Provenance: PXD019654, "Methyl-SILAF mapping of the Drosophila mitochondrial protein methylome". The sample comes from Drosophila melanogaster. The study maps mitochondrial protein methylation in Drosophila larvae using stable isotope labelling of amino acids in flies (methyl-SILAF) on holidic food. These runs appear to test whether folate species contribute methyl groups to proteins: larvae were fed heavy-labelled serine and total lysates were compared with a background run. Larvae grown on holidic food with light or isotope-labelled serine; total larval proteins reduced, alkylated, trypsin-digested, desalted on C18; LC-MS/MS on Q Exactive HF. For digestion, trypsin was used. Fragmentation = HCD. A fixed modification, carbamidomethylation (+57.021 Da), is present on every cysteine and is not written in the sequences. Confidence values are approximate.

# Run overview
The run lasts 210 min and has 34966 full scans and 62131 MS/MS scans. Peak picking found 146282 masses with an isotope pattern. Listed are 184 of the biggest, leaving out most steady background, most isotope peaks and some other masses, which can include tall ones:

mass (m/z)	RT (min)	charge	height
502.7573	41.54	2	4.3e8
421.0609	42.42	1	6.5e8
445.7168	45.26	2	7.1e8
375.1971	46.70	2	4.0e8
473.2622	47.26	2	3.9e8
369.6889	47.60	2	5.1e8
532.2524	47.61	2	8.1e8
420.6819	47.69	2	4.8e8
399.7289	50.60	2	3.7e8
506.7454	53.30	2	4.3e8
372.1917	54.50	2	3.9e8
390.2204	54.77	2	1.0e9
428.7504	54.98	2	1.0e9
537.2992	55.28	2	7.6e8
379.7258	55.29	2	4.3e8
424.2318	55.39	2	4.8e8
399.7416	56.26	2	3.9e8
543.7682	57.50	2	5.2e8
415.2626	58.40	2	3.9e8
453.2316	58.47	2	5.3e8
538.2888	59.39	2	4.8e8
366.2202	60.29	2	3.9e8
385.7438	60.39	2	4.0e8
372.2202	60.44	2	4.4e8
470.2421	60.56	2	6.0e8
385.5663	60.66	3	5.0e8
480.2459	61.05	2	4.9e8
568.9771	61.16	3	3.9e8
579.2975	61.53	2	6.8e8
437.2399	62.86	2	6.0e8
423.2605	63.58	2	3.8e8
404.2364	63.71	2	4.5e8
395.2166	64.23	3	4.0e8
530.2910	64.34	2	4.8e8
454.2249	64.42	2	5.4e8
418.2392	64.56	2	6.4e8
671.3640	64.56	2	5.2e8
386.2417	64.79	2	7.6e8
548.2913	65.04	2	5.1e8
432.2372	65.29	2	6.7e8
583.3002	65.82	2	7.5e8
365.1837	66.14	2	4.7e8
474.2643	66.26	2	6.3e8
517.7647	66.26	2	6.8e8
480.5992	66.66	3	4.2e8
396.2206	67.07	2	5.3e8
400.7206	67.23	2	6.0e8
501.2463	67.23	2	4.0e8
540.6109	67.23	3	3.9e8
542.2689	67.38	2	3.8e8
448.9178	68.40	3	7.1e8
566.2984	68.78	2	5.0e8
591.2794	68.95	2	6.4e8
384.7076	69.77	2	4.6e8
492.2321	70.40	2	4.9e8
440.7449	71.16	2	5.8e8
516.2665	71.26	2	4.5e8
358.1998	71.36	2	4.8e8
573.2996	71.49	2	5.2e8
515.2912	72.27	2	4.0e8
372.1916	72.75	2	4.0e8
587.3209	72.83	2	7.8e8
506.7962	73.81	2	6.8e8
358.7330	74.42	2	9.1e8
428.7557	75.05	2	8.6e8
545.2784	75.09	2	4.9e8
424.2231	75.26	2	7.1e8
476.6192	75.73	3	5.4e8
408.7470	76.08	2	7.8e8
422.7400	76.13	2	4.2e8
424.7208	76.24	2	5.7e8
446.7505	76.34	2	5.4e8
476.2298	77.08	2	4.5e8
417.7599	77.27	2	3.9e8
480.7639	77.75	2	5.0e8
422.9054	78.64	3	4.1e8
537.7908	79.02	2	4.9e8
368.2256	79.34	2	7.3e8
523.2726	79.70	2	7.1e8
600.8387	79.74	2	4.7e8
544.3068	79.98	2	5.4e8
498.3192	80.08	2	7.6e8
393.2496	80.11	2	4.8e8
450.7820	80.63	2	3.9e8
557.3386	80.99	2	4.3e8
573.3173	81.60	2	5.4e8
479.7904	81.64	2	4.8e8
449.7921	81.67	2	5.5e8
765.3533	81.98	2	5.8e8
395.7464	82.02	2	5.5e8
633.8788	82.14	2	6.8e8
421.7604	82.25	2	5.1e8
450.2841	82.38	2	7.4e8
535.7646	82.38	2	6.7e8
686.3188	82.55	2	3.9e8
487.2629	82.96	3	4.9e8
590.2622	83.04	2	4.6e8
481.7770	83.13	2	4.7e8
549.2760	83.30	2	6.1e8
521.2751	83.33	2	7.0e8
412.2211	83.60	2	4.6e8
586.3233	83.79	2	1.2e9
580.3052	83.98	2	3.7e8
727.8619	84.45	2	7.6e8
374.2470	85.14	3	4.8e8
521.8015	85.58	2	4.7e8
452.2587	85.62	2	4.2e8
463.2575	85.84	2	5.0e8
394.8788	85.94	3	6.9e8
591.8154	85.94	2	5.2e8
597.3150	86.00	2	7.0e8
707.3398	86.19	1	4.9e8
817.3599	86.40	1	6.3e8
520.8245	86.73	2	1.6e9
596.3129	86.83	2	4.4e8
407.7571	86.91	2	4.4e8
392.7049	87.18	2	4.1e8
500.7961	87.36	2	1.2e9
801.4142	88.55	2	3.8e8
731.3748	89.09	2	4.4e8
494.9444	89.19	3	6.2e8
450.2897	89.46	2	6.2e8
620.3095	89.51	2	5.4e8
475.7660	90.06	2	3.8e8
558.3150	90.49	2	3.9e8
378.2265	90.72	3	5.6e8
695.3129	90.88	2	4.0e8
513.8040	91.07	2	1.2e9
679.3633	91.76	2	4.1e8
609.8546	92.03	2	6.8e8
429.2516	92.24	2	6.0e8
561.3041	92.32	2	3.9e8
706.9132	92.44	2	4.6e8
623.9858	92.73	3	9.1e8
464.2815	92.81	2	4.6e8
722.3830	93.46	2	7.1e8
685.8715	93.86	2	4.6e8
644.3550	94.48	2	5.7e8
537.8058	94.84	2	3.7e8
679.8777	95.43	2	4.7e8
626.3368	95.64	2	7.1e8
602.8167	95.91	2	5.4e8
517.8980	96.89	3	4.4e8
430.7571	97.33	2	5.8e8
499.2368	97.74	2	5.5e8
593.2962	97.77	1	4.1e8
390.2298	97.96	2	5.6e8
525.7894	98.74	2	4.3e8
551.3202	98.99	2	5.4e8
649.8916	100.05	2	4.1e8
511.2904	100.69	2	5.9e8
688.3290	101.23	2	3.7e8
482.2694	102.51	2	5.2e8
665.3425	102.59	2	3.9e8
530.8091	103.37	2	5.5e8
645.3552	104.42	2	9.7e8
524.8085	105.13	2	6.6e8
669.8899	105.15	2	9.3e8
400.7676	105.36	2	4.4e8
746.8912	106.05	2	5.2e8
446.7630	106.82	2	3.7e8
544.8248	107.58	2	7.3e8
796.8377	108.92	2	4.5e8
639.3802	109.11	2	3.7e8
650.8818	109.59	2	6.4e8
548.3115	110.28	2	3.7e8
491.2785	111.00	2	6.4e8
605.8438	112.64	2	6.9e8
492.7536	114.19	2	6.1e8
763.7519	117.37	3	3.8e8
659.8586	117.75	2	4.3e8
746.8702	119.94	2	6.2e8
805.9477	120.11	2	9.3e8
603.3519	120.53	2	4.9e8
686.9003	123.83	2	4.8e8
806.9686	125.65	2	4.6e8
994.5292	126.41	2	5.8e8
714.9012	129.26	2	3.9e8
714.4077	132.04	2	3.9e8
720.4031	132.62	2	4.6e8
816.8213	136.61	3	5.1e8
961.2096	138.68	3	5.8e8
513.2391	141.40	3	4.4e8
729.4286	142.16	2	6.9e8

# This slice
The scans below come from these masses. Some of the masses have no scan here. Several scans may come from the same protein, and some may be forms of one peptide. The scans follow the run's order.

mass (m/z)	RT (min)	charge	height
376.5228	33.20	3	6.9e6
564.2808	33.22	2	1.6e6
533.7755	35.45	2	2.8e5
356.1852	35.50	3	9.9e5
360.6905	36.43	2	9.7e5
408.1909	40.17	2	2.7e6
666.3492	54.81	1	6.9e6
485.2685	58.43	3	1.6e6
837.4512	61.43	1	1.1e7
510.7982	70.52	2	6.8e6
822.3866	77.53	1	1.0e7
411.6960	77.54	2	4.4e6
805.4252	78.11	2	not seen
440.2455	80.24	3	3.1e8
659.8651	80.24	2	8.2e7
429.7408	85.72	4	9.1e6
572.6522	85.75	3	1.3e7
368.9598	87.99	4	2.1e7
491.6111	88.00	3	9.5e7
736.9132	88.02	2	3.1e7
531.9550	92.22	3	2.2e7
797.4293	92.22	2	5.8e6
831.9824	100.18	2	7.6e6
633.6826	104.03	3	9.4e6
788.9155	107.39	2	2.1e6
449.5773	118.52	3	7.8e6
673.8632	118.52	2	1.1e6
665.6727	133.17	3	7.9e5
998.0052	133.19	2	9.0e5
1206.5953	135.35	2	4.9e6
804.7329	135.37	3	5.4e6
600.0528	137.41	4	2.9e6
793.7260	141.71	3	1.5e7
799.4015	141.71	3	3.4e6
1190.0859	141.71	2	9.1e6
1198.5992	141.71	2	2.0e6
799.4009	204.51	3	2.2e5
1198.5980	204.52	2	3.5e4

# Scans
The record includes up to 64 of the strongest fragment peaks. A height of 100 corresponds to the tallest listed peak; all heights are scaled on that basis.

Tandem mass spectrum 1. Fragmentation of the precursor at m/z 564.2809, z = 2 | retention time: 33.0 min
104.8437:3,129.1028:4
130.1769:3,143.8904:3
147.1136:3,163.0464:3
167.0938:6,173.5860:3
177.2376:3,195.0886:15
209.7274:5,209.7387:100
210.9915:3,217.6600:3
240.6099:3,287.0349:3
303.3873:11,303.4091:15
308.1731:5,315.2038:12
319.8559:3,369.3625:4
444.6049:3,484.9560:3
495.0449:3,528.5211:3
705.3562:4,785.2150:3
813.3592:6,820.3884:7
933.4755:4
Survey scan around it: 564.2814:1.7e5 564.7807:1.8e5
Marked peaks:
147.1136,y1
315.2038,y3
705.3562,y6
820.3884,y7
933.4755,y8
195.0886,b2
308.1731,b3
813.3592,b7
129.1028,y1-H2O
167.0938,a2
Rank 1: GHLDKM[Oxidation]DPAK 99%
Protein: ATP synthase subunit alpha, mitochondrial (blw, P35381)

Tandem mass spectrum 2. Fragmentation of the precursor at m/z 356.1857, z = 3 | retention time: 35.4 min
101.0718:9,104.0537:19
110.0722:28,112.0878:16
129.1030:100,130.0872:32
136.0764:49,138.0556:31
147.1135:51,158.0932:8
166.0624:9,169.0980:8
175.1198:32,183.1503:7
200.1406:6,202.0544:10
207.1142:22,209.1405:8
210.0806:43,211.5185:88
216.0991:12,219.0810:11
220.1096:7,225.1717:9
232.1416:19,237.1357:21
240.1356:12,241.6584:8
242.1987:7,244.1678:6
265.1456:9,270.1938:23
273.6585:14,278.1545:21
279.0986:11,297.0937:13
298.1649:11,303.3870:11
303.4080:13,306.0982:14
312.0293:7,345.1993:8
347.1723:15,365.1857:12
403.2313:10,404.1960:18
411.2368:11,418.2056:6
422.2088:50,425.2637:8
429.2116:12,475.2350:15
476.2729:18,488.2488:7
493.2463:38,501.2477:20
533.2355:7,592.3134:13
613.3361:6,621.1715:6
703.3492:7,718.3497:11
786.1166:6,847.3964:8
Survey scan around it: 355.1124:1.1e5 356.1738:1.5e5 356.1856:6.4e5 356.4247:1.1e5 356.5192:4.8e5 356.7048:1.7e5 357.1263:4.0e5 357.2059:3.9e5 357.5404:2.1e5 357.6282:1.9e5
Marked peaks:
147.1135,y1
278.1545,y2
365.1857,y3
422.2088,y4
493.2463,y5
592.3134,y6
219.0810,b2
347.1723,b3
475.2350,b4
129.1030,y1-H2O
130.0872,y1-NH3
404.1960,y4-H2O
703.3492,y7-NH3
411.2368,b4-CH4SO
216.0991,AGS internal
101.0718,imm Q
104.0537,imm M
Rank 1: AM[Oxidation]KQVAGSMK 99%
Protein: ATP synthase subunit alpha, mitochondrial (blw, P35381)

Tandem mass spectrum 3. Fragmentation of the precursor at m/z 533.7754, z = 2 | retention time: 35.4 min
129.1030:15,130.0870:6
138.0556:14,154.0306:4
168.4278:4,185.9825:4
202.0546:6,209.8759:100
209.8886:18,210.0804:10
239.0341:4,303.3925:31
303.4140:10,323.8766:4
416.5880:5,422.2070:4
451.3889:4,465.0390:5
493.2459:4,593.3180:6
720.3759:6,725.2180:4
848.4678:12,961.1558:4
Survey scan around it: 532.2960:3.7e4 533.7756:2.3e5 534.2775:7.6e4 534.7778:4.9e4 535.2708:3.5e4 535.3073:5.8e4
Marked peaks:
422.2070,y4
493.2459,y5
720.3759,y7
848.4678,y8
129.1030,y1-H2O
130.0870,y1-NH3
Rank 1: AM[Oxidation]KQVAGSMK 90%
Protein: ATP synthase subunit alpha, mitochondrial (blw, P35381)

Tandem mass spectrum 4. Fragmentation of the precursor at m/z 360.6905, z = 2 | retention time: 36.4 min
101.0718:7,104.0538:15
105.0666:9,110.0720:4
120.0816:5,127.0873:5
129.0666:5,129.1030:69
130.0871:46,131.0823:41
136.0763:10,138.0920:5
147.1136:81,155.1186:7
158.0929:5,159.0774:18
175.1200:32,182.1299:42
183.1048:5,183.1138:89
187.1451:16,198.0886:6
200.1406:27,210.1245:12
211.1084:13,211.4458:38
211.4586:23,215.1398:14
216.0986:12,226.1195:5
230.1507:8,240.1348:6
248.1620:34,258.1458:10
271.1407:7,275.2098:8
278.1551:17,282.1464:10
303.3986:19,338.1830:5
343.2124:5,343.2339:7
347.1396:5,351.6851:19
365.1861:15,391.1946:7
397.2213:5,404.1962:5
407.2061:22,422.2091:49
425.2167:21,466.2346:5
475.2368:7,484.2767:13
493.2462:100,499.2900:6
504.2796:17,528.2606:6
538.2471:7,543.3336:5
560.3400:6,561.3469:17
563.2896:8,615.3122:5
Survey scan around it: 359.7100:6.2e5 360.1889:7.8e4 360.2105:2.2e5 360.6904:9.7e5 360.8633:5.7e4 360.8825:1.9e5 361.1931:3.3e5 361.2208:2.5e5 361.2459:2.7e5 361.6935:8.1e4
Against scan 2, the neutral mass is about 346.17 Da lighter. Shared peaks include that scan's y1, y2, y3, y4 and y5.
Marked peaks:
147.1136,y1
278.1551,y2
365.1861,y3
422.2091,y4
493.2462,y5
129.1030,y1-H2O
130.0871,y1-NH3
404.1962,y4-H2O
475.2368,y5-H2O
210.1245,b2-H2O
211.1084,b2-NH3
282.1464,b3-NH3
338.1830,b4-H2O
425.2167,b5-H2O
101.0718,a1
200.1406,a2
351.6851,prec-H2O 2+
198.0886,AGS-H2O internal
216.0986,AGS internal
347.1396,AGSM internal
104.0538,imm M
Rank 1: QVAGSMK 99%
Protein: ATP synthase subunit alpha, mitochondrial (blw, P35381)

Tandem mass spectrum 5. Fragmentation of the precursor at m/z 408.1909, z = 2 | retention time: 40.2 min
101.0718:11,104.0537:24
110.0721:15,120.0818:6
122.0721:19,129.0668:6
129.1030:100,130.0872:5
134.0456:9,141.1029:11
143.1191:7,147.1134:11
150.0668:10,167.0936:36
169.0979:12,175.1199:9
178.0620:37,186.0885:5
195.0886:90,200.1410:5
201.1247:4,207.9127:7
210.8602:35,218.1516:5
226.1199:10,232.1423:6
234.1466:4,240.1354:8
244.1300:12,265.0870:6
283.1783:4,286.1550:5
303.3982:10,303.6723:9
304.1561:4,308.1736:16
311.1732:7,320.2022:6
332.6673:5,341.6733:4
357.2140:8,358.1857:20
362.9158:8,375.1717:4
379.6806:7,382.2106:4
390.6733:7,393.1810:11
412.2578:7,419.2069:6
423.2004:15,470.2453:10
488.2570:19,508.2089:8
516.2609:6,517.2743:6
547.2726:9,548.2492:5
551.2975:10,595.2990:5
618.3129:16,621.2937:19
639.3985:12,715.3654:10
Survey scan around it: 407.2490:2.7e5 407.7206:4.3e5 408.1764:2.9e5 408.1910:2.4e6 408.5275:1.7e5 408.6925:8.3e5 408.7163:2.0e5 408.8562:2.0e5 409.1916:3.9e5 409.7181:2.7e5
Against scan 1, the neutral mass is about 312.18 Da lighter. Shared peaks include scan 1's b2 and b3. Shifted by that mass: scan 1's y6 to 393.1810 (y3 here), y7 to 508.2089 (y4 here), y8 to 621.2937 (y5 here).
Marked peaks:
134.0456,y1
265.0870,y2
393.1810,y3
508.2089,y4
621.2937,y5
379.6806,y6 2+
195.0886,b2
308.1736,b3
423.2004,b4
551.2975,b5
341.6733,b6 2+
375.1717,y3-H2O
332.6673,b6-H2O 2+
167.0936,a2
357.2140,LDK internal
488.2570,LDKM internal
104.0537,imm M
110.0721,imm H
Rank 1: GHLDKMD 99%
Protein: ATP synthase subunit alpha, mitochondrial (blw, P35381)

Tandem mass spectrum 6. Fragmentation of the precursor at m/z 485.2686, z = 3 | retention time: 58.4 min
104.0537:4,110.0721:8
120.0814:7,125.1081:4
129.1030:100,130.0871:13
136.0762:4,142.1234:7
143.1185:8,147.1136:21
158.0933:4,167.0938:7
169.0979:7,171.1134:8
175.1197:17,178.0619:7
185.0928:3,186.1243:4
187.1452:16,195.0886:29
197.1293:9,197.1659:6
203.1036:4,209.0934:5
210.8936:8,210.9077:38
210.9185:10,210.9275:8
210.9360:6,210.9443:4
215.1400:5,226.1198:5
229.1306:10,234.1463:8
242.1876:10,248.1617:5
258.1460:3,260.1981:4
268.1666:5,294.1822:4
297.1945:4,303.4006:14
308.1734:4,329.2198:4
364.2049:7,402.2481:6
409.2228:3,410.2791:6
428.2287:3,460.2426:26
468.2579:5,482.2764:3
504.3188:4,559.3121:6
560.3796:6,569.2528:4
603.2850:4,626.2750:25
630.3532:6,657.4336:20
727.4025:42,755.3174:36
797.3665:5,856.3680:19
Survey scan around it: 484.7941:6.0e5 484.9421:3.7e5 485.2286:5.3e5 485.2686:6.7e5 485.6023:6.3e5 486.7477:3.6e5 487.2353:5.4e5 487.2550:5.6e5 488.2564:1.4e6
Relative to scan 1, the neutral mass is about 326.24 Da heavier. The peaks in common include that scan's b2, b3 and y1.
Marked peaks:
147.1136,y1
248.1617,y2
560.3796,y5
657.4336,y6
329.2198,y6 2+
630.3532,y11 2+
195.0886,b2
308.1734,b3
797.3665,b7
129.1030,y1-H2O
130.0871,y1-NH3
167.0938,a2
727.4025,prec 2+
104.0537,imm M
110.0721,imm H
Rank 1: GHLDKMDPAKITK 99%
Protein: ATP synthase subunit alpha, mitochondrial (blw, P35381)
Probable second peptide in the scan: LTEGCSFR (2+, m/z 485.23): y1 175.1197, b2 215.1400, y3 409.2228, y4 569.2528, y5 626.2750, y6 755.3174, y7 856.3680

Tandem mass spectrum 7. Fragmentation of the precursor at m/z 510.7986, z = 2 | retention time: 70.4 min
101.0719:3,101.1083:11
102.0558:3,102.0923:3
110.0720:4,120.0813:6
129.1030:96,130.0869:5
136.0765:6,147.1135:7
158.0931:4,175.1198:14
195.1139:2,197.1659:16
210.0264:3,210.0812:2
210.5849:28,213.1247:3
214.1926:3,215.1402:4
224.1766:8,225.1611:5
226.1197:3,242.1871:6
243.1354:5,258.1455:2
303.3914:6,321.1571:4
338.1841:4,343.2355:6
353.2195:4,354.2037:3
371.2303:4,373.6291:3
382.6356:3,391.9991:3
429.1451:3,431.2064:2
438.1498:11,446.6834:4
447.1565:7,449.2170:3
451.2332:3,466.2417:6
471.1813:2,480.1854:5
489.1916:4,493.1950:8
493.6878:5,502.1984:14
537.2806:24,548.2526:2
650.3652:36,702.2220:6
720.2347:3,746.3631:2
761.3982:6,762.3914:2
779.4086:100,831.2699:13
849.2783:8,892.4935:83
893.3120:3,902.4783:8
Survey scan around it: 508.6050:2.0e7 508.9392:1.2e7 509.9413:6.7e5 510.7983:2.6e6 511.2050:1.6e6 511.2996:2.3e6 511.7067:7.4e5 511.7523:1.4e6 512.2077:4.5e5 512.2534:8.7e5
Marked peaks:
175.1198,y1
338.1841,y2
466.2417,y3
537.2806,y4
650.3652,y5
779.4086,y6
892.4935,y7
242.1871,b2
371.2303,b3
158.0931,y1-NH3
321.1571,y2-NH3
449.2170,y3-NH3
761.3982,y6-H2O
224.1766,b2-H2O
225.1611,b2-NH3
353.2195,b3-H2O
354.2037,b3-NH3
101.1083,a1
214.1926,a2
343.2355,a3
215.1402,LE-CO internal
243.1354,LE internal
101.0719,imm Q
102.0558,imm E
136.0765,imm Y
Rank 1: KLELAQYR 99%
Protein: ATP synthase subunit alpha, mitochondrial (blw, P35381)

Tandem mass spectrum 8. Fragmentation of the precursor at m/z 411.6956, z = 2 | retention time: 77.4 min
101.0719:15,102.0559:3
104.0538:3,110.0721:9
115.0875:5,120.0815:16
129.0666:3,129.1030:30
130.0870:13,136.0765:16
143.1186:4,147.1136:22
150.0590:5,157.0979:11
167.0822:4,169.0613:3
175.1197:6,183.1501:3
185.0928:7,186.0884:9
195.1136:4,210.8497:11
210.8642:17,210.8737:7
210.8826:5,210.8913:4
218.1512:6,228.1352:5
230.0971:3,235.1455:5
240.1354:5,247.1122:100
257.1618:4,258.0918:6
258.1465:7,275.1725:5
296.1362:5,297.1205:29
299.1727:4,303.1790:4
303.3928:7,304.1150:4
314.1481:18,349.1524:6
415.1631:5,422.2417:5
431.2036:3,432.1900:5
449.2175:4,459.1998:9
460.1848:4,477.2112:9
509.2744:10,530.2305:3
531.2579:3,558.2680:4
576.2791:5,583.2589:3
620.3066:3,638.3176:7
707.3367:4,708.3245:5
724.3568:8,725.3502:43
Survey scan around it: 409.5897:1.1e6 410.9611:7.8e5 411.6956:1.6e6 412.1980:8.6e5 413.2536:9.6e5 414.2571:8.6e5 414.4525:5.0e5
Marked peaks:
150.0590,y1
247.1122,y2
186.0884,b2
314.1481,b3
477.2112,b4
576.2791,b5
169.0613,b2-NH3
296.1362,b3-H2O
297.1205,b3-NH3
459.1998,b4-H2O
460.1848,b4-NH3
558.2680,b5-H2O
101.0719,a1
449.2175,a4
349.1524,GQY internal
104.0538,imm M
136.0765,imm Y
Rank 1: QGQYVPM 98%
Protein: ATP synthase subunit alpha, mitochondrial (blw, P35381)

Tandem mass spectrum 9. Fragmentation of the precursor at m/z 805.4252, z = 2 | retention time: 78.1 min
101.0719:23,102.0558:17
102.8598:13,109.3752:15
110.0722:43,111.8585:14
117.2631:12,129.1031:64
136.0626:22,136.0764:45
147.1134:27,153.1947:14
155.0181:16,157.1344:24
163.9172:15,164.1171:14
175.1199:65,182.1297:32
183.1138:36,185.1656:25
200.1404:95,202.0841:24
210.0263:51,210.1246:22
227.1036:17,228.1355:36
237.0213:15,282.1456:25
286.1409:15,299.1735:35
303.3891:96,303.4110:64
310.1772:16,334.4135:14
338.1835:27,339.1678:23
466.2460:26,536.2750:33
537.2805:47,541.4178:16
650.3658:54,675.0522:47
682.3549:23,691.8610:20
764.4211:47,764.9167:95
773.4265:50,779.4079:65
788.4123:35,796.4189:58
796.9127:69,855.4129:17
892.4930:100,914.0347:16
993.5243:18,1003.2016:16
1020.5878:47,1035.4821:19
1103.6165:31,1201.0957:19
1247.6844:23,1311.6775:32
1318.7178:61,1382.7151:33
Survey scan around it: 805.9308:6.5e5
Against scan 7, the neutral mass is about 589.25 Da heavier. Recurring here: that scan's y1, y2, y3, y4, y5, y6 and y7.
Marked peaks:
175.1199,y1
338.1835,y2
466.2460,y3
537.2805,y4
650.3658,y5
779.4079,y6
892.4930,y7
1020.5878,y8
1311.6775,y11
1382.7151,y12
691.8610,y12 2+
228.1355,b2
299.1735,b3
1247.6844,y11-CH4SO
1318.7178,y12-CH4SO
210.1246,b2-H2O
282.1456,b3-NH3
339.1678,b4-NH3
101.0719,a1
200.1404,a2
773.4265,prec-CH4SO 2+
796.4189,prec-H2O 2+
796.9127,prec-NH3 2+
102.0558,imm E
136.0764,imm Y
Rank 1: QVAGSM[Oxidation]KLELAQYR 99%
Protein: ATP synthase subunit alpha, mitochondrial (blw, P35381)

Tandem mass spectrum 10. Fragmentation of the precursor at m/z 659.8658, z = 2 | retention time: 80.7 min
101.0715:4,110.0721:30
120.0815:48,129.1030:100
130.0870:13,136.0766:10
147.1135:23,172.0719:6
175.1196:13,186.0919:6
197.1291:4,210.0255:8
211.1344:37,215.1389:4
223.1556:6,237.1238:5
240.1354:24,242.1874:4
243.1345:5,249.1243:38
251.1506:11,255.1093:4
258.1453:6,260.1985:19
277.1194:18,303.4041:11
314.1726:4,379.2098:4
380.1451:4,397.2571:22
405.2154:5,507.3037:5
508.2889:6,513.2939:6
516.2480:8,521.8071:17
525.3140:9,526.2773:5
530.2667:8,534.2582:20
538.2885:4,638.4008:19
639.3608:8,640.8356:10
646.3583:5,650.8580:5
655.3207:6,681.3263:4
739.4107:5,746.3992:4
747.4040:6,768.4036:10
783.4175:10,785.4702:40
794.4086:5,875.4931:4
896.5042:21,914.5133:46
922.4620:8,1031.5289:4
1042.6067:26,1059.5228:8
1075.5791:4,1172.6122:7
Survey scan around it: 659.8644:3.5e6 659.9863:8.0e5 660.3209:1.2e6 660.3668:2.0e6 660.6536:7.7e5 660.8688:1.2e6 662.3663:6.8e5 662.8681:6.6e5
Marked peaks:
147.1135,y1
260.1985,y2
397.2571,y3
525.3140,y4
638.4008,y5
785.4702,y6
914.5133,y7
1042.6067,y8
521.8071,y8 2+
277.1194,b2
405.2154,b3
534.2582,b4
681.3263,b5
794.4086,b6
922.4620,b7
1059.5228,b8
530.2667,b8 2+
1172.6122,b9
129.1030,y1-H2O
130.0870,y1-NH3
242.1874,y2-H2O
507.3037,y4-H2O
508.2889,y4-NH3
896.5042,y7-H2O
513.2939,y8-NH3 2+
516.2480,b4-H2O
249.1243,a2
1031.5289,a8
650.8580,prec-H2O 2+
223.1556,HI-CO internal
240.1354,EK-H2O internal
251.1506,HI internal
258.1453,EK internal
379.2098,LQH internal
526.2773,FLQH internal
101.0715,imm Q
110.0721,imm H
120.0815,imm F
Rank 1: FEKEFLQHIK 99%
Protein: ATP synthase subunit alpha, mitochondrial (blw, P35381)

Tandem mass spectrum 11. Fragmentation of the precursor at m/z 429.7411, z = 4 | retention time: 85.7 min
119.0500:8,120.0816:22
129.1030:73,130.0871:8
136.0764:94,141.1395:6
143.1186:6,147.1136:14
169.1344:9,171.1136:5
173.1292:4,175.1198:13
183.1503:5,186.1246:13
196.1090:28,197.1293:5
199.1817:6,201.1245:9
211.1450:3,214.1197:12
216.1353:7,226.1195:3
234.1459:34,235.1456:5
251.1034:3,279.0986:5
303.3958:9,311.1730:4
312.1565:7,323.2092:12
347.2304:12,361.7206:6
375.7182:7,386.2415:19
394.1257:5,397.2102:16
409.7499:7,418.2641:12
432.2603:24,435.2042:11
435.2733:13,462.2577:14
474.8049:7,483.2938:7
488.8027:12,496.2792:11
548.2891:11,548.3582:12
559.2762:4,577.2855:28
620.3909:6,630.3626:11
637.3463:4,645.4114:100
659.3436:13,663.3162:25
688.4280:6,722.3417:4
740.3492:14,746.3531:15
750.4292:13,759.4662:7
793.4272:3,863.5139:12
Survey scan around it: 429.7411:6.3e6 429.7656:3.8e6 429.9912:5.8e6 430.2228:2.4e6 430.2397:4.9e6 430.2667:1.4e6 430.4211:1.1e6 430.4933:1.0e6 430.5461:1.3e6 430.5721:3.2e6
Marked peaks:
147.1136,y1
234.1459,y2
347.2304,y3
462.2577,y4
577.2855,y5
740.3492,y6
637.3463,b6
750.4292,b7
375.7182,b7 2+
863.5139,b8
432.2603,b8 2+
488.8027,b9 2+
129.1030,y1-H2O
130.0871,y1-NH3
559.2762,y5-H2O
722.3417,y6-H2O
226.1195,b2-H2O
216.1353,a2
394.1257,YDD internal
435.2733,HALI internal
136.0764,imm Y
Rank 1: DKGKHALIIYDDLSK 99%
Protein: ATP synthase subunit alpha, mitochondrial (blw, P35381)
Probable second peptide in the scan: KGTVPFYVYSK (3+, m/z 430.24): b2 186.1246, b4 386.2415, y3 397.2102, b5 483.2938, y4 496.2792, b6 630.3626, y5 659.3436, b7 793.4272

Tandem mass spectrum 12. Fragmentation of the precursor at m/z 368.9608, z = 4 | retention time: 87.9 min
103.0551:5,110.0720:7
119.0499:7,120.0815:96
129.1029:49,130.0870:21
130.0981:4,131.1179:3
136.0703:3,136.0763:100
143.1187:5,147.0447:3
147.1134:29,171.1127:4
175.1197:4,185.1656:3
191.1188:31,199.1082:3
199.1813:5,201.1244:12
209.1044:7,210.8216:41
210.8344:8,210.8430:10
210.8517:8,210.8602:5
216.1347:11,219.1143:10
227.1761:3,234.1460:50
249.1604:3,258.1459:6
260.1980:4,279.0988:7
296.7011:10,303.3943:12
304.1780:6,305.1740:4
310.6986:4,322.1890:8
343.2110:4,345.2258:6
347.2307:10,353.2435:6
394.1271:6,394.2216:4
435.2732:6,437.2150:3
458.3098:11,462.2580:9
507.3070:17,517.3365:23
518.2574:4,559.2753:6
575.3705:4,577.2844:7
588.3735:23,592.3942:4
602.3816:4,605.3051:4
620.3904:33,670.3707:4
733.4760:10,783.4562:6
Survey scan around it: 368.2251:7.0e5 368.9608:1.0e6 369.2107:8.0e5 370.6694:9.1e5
Against scan 11, this peptide measures about 243.12 Da lighter. Recurring here: that scan's y1, y2, y3, y4 and y5. Shifted by that mass, divided by the ion's charge: that scan's b6 to 394.2216 (b4 here), b7 to 507.3070 (b5 here), b8 to 620.3904 (b6 here), b8 2+ to 310.6986 (b6 2+ here).
Marked peaks:
147.1134,y1
234.1460,y2
347.2307,y3
462.2580,y4
577.2844,y5
394.2216,b4
507.3070,b5
620.3904,b6
310.6986,b6 2+
733.4760,b7
129.1029,y1-H2O
130.0870,y1-NH3
216.1347,y2-H2O
559.2753,y5-H2O
305.1740,b3-H2O
602.3816,b6-H2O
592.3942,a6
322.1890,HAL internal
394.1271,YDD internal
435.2732,HALI internal
110.0720,imm H
136.0763,imm Y
Rank 1: GKHALIIYDDLSK 99%
Protein: ATP synthase subunit alpha, mitochondrial (blw, P35381)

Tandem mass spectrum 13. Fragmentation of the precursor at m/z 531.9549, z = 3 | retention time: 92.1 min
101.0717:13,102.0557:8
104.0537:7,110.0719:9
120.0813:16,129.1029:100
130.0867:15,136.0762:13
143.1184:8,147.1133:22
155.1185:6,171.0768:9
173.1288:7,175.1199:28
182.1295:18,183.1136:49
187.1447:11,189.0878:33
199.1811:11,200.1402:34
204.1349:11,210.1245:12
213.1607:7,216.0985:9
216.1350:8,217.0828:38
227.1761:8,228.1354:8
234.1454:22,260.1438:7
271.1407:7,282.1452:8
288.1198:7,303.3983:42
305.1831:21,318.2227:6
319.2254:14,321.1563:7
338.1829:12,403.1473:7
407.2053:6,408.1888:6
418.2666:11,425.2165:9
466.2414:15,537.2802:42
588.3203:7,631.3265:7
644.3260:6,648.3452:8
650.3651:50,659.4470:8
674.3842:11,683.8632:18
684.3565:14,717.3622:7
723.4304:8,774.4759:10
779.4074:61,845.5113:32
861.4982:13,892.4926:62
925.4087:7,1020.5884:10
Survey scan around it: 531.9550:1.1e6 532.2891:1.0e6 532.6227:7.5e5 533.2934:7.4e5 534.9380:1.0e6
Against scan 9, the neutral mass is about 15.99 Da lighter. The peaks in common include that scan's y1, y2, y3, y4, y5, y6, y7 and y8. Moved by the same mass, divided by the ion's charge: that scan's y12 2+ to 683.8632.
Marked peaks:
175.1199,y1
338.1829,y2
466.2414,y3
537.2802,y4
650.3651,y5
779.4074,y6
892.4926,y7
1020.5884,y8
648.3452,y11 2+
683.8632,y12 2+
228.1354,b2
321.1563,y2-NH3
210.1245,b2-H2O
282.1452,b3-NH3
425.2165,b5-H2O
684.3565,b7-H2O
101.0717,a1
200.1402,a2
216.0985,AGS internal
102.0557,imm E
104.0537,imm M
136.0762,imm Y
Rank 1: QVAGSMKLELAQYR 99%
Protein: ATP synthase subunit alpha, mitochondrial (blw, P35381)

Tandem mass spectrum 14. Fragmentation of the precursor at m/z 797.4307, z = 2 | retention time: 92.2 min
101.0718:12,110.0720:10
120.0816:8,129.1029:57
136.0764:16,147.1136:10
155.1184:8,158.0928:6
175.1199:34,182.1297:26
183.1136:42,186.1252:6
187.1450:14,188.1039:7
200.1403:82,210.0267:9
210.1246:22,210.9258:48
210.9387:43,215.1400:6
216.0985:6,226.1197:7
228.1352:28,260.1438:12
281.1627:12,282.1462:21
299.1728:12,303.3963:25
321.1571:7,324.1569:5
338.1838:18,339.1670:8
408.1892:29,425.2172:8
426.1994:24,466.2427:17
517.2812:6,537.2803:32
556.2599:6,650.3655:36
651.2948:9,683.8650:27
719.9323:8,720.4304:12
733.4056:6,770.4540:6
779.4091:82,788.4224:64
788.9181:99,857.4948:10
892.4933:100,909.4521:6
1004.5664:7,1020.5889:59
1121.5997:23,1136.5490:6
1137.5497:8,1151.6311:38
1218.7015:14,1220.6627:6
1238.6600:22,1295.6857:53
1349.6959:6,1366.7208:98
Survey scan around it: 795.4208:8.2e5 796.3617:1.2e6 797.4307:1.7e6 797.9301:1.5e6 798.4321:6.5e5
The same neutral mass as scan 13, at another charge and at about the same time. Shared peaks include that scan's y2, y3, y4, y5, y6, y7, y8 and y12 2+.
Marked peaks:
175.1199,y1
338.1838,y2
466.2427,y3
537.2803,y4
650.3655,y5
779.4091,y6
892.4933,y7
1020.5889,y8
1151.6311,y9
1238.6600,y10
1295.6857,y11
1366.7208,y12
683.8650,y12 2+
733.4056,y13 2+
228.1352,b2
299.1728,b3
158.0928,y1-NH3
321.1571,y2-NH3
1220.6627,y10-H2O
1349.6959,y12-NH3
210.1246,b2-H2O
281.1627,b3-H2O
282.1462,b3-NH3
339.1670,b4-NH3
425.2172,b5-H2O
426.1994,b5-NH3
556.2599,b6-H2O
101.0718,a1
200.1403,a2
788.4224,prec-H2O 2+
788.9181,prec-NH3 2+
216.0985,AGS internal
260.1438,MK internal
136.0764,imm Y
Rank 1: QVAGSMKLELAQYR 99%
Protein: ATP synthase subunit alpha, mitochondrial (blw, P35381)

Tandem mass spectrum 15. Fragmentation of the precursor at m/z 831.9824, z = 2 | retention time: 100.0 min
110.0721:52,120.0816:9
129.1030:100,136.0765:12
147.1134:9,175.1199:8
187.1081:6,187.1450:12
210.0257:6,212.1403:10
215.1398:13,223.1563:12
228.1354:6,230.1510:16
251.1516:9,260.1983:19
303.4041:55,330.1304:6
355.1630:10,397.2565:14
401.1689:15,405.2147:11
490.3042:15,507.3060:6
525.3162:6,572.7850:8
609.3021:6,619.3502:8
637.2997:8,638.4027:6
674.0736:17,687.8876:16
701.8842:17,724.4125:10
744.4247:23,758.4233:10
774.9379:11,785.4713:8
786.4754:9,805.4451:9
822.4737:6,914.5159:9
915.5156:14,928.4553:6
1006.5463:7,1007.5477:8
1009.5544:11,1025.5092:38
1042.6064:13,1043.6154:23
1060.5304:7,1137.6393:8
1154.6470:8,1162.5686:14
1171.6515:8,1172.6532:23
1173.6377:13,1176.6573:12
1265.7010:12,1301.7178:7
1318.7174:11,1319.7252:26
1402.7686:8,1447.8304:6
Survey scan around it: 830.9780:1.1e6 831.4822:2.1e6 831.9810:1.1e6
Marked peaks:
147.1134,y1
260.1983,y2
397.2565,y3
525.3162,y4
638.4027,y5
785.4713,y6
914.5159,y7
1042.6064,y8
1171.6515,y9
1318.7174,y10
215.1398,b2
490.3042,b4
619.3502,b5
129.1030,y1-H2O
507.3060,y4-H2O
187.1450,a2
822.4737,prec-NH3 2+
405.2147,KFE internal
110.0721,imm H
120.0816,imm F
786.4754,y6 isotope
915.5156,y7 isotope
1043.6154,y8 isotope
1172.6532,y9 isotope
1319.7252,y10 isotope
Rank 1: ITKFEKEFLQHIK picked at isotope +2 99%
Protein: ATP synthase subunit alpha, mitochondrial (blw, P35381)

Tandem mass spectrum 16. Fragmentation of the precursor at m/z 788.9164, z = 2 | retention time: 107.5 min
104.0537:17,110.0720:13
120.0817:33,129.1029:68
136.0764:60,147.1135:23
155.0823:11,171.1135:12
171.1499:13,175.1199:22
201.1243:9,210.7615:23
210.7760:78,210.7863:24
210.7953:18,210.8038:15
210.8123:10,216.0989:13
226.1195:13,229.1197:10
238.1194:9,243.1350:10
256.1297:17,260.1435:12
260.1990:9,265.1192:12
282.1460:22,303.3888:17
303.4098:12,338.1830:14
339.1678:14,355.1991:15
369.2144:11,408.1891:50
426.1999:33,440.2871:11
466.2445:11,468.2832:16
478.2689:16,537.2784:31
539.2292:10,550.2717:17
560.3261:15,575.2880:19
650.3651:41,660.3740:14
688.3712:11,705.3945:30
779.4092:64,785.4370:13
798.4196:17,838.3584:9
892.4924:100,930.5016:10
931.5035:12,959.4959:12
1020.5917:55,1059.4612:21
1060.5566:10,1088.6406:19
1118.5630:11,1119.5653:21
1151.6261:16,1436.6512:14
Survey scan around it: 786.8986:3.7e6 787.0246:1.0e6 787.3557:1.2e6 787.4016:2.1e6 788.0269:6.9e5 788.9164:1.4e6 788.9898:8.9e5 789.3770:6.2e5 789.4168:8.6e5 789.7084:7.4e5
Compared with scan 13, this peptide measures about 17.02 Da lighter. Recurring here: that scan's y1, y2, y3, y4, y5, y6, y7 and y8.
Marked peaks:
175.1199,y1
338.1830,y2
466.2445,y3
537.2784,y4
650.3651,y5
779.4092,y6
892.4924,y7
1020.5917,y8
1151.6261,y9
282.1460,b3
339.1678,b4
426.1999,b5
798.4196,b8
265.1192,b3-NH3
408.1891,b5-H2O
539.2292,b6-H2O
171.1135,VA internal
216.0989,AGS internal
243.1350,LE internal
260.1435,MK internal
104.0537,imm M
136.0764,imm Y
Rank 1: [Gln->pyro-Glu]-QVAGSMKLELAQYR 99%
Protein: ATP synthase subunit alpha, mitochondrial (blw, P35381)

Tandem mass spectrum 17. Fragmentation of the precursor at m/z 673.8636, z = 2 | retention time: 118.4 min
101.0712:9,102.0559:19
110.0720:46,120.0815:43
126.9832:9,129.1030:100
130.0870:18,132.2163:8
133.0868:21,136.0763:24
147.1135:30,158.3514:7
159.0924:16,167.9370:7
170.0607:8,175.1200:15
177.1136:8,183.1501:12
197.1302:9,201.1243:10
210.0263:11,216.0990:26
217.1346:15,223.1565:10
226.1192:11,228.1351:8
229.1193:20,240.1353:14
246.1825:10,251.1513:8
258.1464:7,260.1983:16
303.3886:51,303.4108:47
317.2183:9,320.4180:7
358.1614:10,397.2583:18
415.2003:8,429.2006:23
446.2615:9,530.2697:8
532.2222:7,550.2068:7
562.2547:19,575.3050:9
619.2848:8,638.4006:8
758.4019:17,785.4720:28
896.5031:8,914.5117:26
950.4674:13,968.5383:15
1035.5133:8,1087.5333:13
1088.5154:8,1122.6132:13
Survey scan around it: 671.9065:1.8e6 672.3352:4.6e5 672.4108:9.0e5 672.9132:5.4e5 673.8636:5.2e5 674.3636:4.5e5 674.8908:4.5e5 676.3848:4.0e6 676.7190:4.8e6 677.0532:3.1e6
Relative to scan 10, the neutral mass is about 28.00 Da heavier. Shared peaks include that scan's y1, y2, y3, y5, y6 and y7. Shifted by that mass: that scan's b4 to 562.2547, b7 to 950.4674, b8 to 1087.5333.
Marked peaks:
147.1135,y1
260.1983,y2
397.2583,y3
638.4006,y5
785.4720,y6
914.5117,y7
562.2547,b4
950.4674,b7
1087.5333,b8
129.1030,y1-H2O
130.0870,y1-NH3
896.5031,y7-H2O
415.2003,b3-H2O
101.0712,imm Q
102.0559,imm E
110.0720,imm H
120.0815,imm F
Rank 1: [Formyl]-FEKEFLQHIK 90%
Protein: ATP synthase subunit alpha, mitochondrial (blw, P35381)

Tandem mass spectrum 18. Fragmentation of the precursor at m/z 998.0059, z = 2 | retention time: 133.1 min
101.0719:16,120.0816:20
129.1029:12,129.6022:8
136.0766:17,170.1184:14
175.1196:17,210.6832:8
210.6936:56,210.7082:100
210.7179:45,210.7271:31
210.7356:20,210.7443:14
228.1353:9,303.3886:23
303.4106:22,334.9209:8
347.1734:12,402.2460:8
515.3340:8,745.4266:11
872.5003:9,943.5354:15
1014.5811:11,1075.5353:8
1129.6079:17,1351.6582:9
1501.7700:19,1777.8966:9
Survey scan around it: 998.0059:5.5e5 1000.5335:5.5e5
Marked peaks:
175.1196,y1
402.2460,y3
515.3340,y4
872.5003,y7
943.5354,y8
1014.5811,y9
1129.6079,y10
1501.7700,y14
347.1734,b3
101.0719,imm Q
120.0816,imm F
Rank 1: FAQFGSDLDAATQQLLNR 99%
Protein: ATP synthase subunit alpha, mitochondrial (blw, P35381)

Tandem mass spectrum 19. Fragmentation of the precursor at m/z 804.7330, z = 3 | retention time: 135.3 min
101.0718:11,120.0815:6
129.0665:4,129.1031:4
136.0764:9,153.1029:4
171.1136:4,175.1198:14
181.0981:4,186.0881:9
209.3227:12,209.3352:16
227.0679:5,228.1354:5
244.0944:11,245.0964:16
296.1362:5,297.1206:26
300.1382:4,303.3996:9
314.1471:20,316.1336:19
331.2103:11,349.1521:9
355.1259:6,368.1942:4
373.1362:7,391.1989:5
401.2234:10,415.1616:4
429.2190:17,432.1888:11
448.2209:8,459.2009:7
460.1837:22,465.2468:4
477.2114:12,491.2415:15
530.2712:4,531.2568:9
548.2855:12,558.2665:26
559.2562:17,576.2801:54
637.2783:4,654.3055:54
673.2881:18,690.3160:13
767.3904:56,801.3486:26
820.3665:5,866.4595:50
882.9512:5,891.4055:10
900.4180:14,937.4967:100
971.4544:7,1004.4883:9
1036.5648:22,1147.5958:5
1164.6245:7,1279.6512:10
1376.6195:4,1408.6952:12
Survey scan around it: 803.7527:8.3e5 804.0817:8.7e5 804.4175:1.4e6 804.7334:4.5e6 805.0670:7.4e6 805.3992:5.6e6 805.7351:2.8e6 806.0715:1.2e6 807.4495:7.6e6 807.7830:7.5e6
Relative to scan 8, this peptide measures about 1589.80 Da heavier. The peaks in common include that scan's b2, b3, b4 and b5.
Marked peaks:
175.1198,y1
331.2103,y3
491.2415,y4
654.3055,y5
767.3904,y6
866.4595,y7
937.4967,y8
1036.5648,y9
1164.6245,y10
1279.6512,y11
1408.6952,y12
186.0881,b2
314.1471,b3
477.2114,b4
576.2801,b5
820.3665,b7
891.4055,b8
1004.4883,b9
1376.6195,b12
637.2783,y5-NH3
1147.5958,y10-NH3
296.1362,b3-H2O
297.1206,b3-NH3
459.2009,b4-H2O
460.1837,b4-NH3
558.2665,b5-H2O
559.2562,b5-NH3
101.0718,a1
548.2855,a5
171.1136,VA internal
228.1354,QV internal
244.0944,DQ internal
245.0964,PM[Oxidation] internal
316.1336,PM[Oxidation]A internal
349.1521,GQY internal
355.1259,EDQ-H2O internal
373.1362,EDQ internal
391.1989,QYV internal
429.2190,PM[Oxidation]AI internal
448.2209,GQYV internal
673.2881,PM[Oxidation]AIED internal
136.0764,imm Y
Rank 1: QGQYVPM[Oxidation]AIEDQVAVIYCGVR 99%
Protein: ATP synthase subunit alpha, mitochondrial (blw, P35381)

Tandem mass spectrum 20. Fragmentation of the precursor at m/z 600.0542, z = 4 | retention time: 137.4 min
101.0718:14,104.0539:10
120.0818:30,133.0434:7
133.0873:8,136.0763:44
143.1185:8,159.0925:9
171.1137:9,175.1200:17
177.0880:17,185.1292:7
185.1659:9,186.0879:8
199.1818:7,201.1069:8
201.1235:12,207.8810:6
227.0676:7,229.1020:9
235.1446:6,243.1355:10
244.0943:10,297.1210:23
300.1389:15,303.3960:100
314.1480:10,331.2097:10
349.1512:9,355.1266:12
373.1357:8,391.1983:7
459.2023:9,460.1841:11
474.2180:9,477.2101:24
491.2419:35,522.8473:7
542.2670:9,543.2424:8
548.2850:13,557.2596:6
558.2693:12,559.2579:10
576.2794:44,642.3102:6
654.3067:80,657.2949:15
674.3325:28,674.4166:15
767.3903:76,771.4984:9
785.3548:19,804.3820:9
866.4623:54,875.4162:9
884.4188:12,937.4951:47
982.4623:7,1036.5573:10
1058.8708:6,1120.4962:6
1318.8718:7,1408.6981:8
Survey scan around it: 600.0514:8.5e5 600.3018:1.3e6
Marked peaks:
175.1200,y1
331.2097,y3
491.2419,y4
654.3067,y5
767.3903,y6
866.4623,y7
937.4951,y8
1036.5573,y9
1408.6981,y12
186.0879,b2
314.1480,b3
477.2101,b4
576.2794,b5
804.3820,b7
875.4162,b8
474.2180,y4-NH3
297.1210,b3-NH3
459.2023,b4-H2O
460.1841,b4-NH3
558.2693,b5-H2O
559.2579,b5-NH3
101.0718,a1
548.2850,a5
143.1185,VA-CO internal
171.1137,VA internal
185.1292,AI internal
201.1069,PM-CO internal
229.1020,PM internal
243.1355,IE internal
244.0943,DQ internal
300.1389,PMA internal
349.1512,GQY internal
355.1266,EDQ-H2O internal
373.1357,EDQ internal
391.1983,QYV internal
542.2670,PMAIE internal
657.2949,PMAIED internal
104.0539,imm M
133.0434,imm C(cam)
136.0763,imm Y
Rank 1: QGQYVPMAIEDQVAVIYCGVR picked at isotope +1 99%
Protein: ATP synthase subunit alpha, mitochondrial (blw, P35381)

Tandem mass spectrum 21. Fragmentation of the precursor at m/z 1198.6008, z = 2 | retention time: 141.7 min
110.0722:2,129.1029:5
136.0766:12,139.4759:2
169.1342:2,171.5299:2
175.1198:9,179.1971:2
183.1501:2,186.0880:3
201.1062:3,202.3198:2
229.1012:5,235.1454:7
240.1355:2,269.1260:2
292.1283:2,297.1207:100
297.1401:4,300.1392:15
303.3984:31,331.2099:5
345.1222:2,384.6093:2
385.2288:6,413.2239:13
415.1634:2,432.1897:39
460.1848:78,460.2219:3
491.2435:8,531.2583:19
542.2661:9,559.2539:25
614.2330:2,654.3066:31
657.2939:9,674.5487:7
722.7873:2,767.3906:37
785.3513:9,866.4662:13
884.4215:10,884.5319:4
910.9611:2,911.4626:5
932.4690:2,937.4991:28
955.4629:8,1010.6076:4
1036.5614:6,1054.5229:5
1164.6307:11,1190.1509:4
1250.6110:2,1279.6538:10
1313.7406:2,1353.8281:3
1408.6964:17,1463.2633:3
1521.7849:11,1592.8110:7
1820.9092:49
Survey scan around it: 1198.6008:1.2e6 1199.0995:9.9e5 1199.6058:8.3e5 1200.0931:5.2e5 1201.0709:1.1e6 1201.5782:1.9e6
Compared with scan 19, this peptide measures about 15.99 Da lighter. Recurring here: that scan's y5, y6, y7, y8, y9, y10, y11 and y12.
Marked peaks:
175.1198,y1
331.2099,y3
491.2435,y4
654.3066,y5
767.3906,y6
866.4662,y7
937.4991,y8
1036.5614,y9
1164.6307,y10
1279.6538,y11
1408.6964,y12
1521.7849,y13
1592.8110,y14
1820.9092,y16
910.9611,y16 2+
186.0880,b2
297.1207,b3-NH3
460.1848,b4-NH3
559.2539,b5-NH3
201.1062,PM-CO internal
229.1012,PM internal
292.1283,QY internal
300.1392,PMA internal
413.2239,PMAI internal
542.2661,PMAIE internal
657.2939,PMAIED internal
136.0766,imm Y
Rank 1: QGQYVPMAIEDQVAVIYCGVR 99%
Protein: ATP synthase subunit alpha, mitochondrial (blw, P35381)

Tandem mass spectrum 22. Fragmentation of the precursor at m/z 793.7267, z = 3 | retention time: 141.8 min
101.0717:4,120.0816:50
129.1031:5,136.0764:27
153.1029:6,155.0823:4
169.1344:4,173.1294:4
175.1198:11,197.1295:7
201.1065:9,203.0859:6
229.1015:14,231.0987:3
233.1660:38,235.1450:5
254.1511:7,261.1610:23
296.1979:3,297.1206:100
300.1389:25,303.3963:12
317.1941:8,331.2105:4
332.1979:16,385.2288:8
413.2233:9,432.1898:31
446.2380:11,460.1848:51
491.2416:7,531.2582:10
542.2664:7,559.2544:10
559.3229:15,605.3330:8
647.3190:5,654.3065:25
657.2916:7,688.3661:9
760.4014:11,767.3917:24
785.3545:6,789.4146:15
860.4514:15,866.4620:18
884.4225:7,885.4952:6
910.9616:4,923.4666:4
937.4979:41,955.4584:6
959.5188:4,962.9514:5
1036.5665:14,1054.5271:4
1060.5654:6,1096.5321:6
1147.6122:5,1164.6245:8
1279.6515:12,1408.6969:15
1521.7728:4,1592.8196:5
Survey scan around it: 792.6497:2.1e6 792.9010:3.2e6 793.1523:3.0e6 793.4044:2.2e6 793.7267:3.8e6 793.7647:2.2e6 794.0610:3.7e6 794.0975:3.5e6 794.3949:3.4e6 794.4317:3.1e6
Compared with scan 21, this peptide measures about 17.03 Da lighter. The peaks in common include that scan's y8, y9, y10, y11, y12, y13, y14 and y16 2+.
Marked peaks:
175.1198,y1
331.2105,y3
491.2416,y4
654.3065,y5
767.3917,y6
866.4620,y7
937.4979,y8
1036.5665,y9
1164.6245,y10
1279.6515,y11
1408.6969,y12
1521.7728,y13
1592.8196,y14
910.9616,y16 2+
297.1206,b3
460.1848,b4
559.2544,b5
432.1898,a4
531.2582,a5
169.1344,VP-CO internal
197.1295,VP internal
201.1065,PM-CO internal
203.0859,MA internal
229.1015,PM internal
300.1389,PMA internal
413.2233,PMAI internal
542.2664,PMAIE internal
657.2916,PMAIED internal
101.0717,imm Q
136.0764,imm Y
Rank 1: [Gln->pyro-Glu]-QGQYVPMAIEDQVAVIYCGVR 99%
Protein: ATP synthase subunit alpha, mitochondrial (blw, P35381)
Probable second peptide in the scan: KQFGDAIYNFQSMQHQIATVATEIEAAR (4+, m/z 792.65): y3 317.1941, y4 446.2380, y5 559.3229, b6 647.3190, y6 688.3661, b7 760.4014, y7 789.4146, y8 860.4514, b8 923.4666, y9 959.5188, y10 1060.5654

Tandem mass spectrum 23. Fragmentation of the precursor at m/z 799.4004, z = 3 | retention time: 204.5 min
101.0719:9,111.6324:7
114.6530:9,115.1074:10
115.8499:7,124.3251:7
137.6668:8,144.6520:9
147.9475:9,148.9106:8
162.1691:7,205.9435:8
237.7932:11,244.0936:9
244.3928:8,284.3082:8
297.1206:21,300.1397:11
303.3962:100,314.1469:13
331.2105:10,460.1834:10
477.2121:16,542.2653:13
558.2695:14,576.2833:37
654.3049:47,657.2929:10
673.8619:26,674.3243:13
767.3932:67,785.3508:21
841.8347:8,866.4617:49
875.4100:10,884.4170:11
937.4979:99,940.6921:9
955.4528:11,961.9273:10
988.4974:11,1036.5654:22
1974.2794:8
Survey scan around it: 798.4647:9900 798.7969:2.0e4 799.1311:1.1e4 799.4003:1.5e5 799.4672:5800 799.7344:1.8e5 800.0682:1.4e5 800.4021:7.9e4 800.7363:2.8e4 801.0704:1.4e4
The same neutral mass as scan 21, in a different charge state, but 63 min later. Shared peaks include scan 21's y3, y5, y6, y7, y8 and y9.
Marked peaks:
331.2105,y3
654.3049,y5
767.3932,y6
866.4617,y7
937.4979,y8
1036.5654,y9
314.1469,b3
477.2121,b4
576.2833,b5
875.4100,b8
988.4974,b9
297.1206,b3-NH3
460.1834,b4-NH3
558.2695,b5-H2O
101.0719,a1
244.0936,DQ internal
300.1397,PMA internal
542.2653,PMAIE internal
657.2929,PMAIED internal
Rank 1: QGQYVPMAIEDQVAVIYCGVR 99%
Protein: ATP synthase subunit alpha, mitochondrial (blw, P35381)

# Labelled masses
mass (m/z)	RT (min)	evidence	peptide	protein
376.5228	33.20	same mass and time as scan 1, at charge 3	GHLDKM[Oxidation]DPAK	blw
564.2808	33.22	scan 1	GHLDKM[Oxidation]DPAK	blw
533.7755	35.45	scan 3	AM[Oxidation]KQVAGSMK	blw
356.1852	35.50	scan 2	AM[Oxidation]KQVAGSMK	blw
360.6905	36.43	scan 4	QVAGSMK	blw
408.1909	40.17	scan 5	GHLDKMD	blw
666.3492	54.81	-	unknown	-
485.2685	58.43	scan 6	GHLDKMDPAKITK	blw
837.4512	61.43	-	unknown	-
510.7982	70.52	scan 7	KLELAQYR	blw
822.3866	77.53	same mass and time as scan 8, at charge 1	QGQYVPM	blw
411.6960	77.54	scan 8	QGQYVPM	blw
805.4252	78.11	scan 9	QVAGSM[Oxidation]KLELAQYR	blw
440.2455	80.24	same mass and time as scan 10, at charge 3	FEKEFLQHIK	blw
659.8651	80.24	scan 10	FEKEFLQHIK	blw
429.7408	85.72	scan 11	DKGKHALIIYDDLSK	blw
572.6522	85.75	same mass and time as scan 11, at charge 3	DKGKHALIIYDDLSK	blw
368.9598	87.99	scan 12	GKHALIIYDDLSK	blw
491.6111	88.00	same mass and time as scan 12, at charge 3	GKHALIIYDDLSK	blw
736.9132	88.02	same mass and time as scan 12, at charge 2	GKHALIIYDDLSK	blw
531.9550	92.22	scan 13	QVAGSMKLELAQYR	blw
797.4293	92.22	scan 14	QVAGSMKLELAQYR	blw
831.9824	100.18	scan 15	ITKFEKEFLQHIK picked at isotope +2	blw
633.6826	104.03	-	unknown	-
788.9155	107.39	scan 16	[Gln->pyro-Glu]-QVAGSMKLELAQYR	blw
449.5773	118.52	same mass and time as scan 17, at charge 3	[Formyl]-FEKEFLQHIK	blw
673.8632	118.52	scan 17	[Formyl]-FEKEFLQHIK	blw
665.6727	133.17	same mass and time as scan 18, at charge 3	FAQFGSDLDAATQQLLNR	blw
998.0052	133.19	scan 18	FAQFGSDLDAATQQLLNR	blw
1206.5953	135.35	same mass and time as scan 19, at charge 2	QGQYVPM[Oxidation]AIEDQVAVIYCGVR	blw
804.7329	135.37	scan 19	QGQYVPM[Oxidation]AIEDQVAVIYCGVR	blw
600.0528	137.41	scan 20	QGQYVPMAIEDQVAVIYCGVR picked at isotope +1	blw
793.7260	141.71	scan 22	[Gln->pyro-Glu]-QGQYVPMAIEDQVAVIYCGVR	blw
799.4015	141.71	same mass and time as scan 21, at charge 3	QGQYVPMAIEDQVAVIYCGVR	blw
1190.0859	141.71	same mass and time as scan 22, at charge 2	[Gln->pyro-Glu]-QGQYVPMAIEDQVAVIYCGVR	blw
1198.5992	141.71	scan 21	QGQYVPMAIEDQVAVIYCGVR	blw
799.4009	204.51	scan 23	QGQYVPMAIEDQVAVIYCGVR	blw
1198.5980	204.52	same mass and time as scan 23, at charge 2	QGQYVPMAIEDQVAVIYCGVR	blw

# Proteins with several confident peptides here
- Scans 1, 2, 3, 4, 5, 6, 7, 8, 9, 10, 11, 12, 13, 14, 15, 16, 17, 18, 19, 20, 21, 22 and 23: 14 peptides of ATP synthase subunit alpha, mitochondrial (blw, P35381). These scans cover residues 301-315, 424-440, 445-462 and 472-515 of its 552 residues.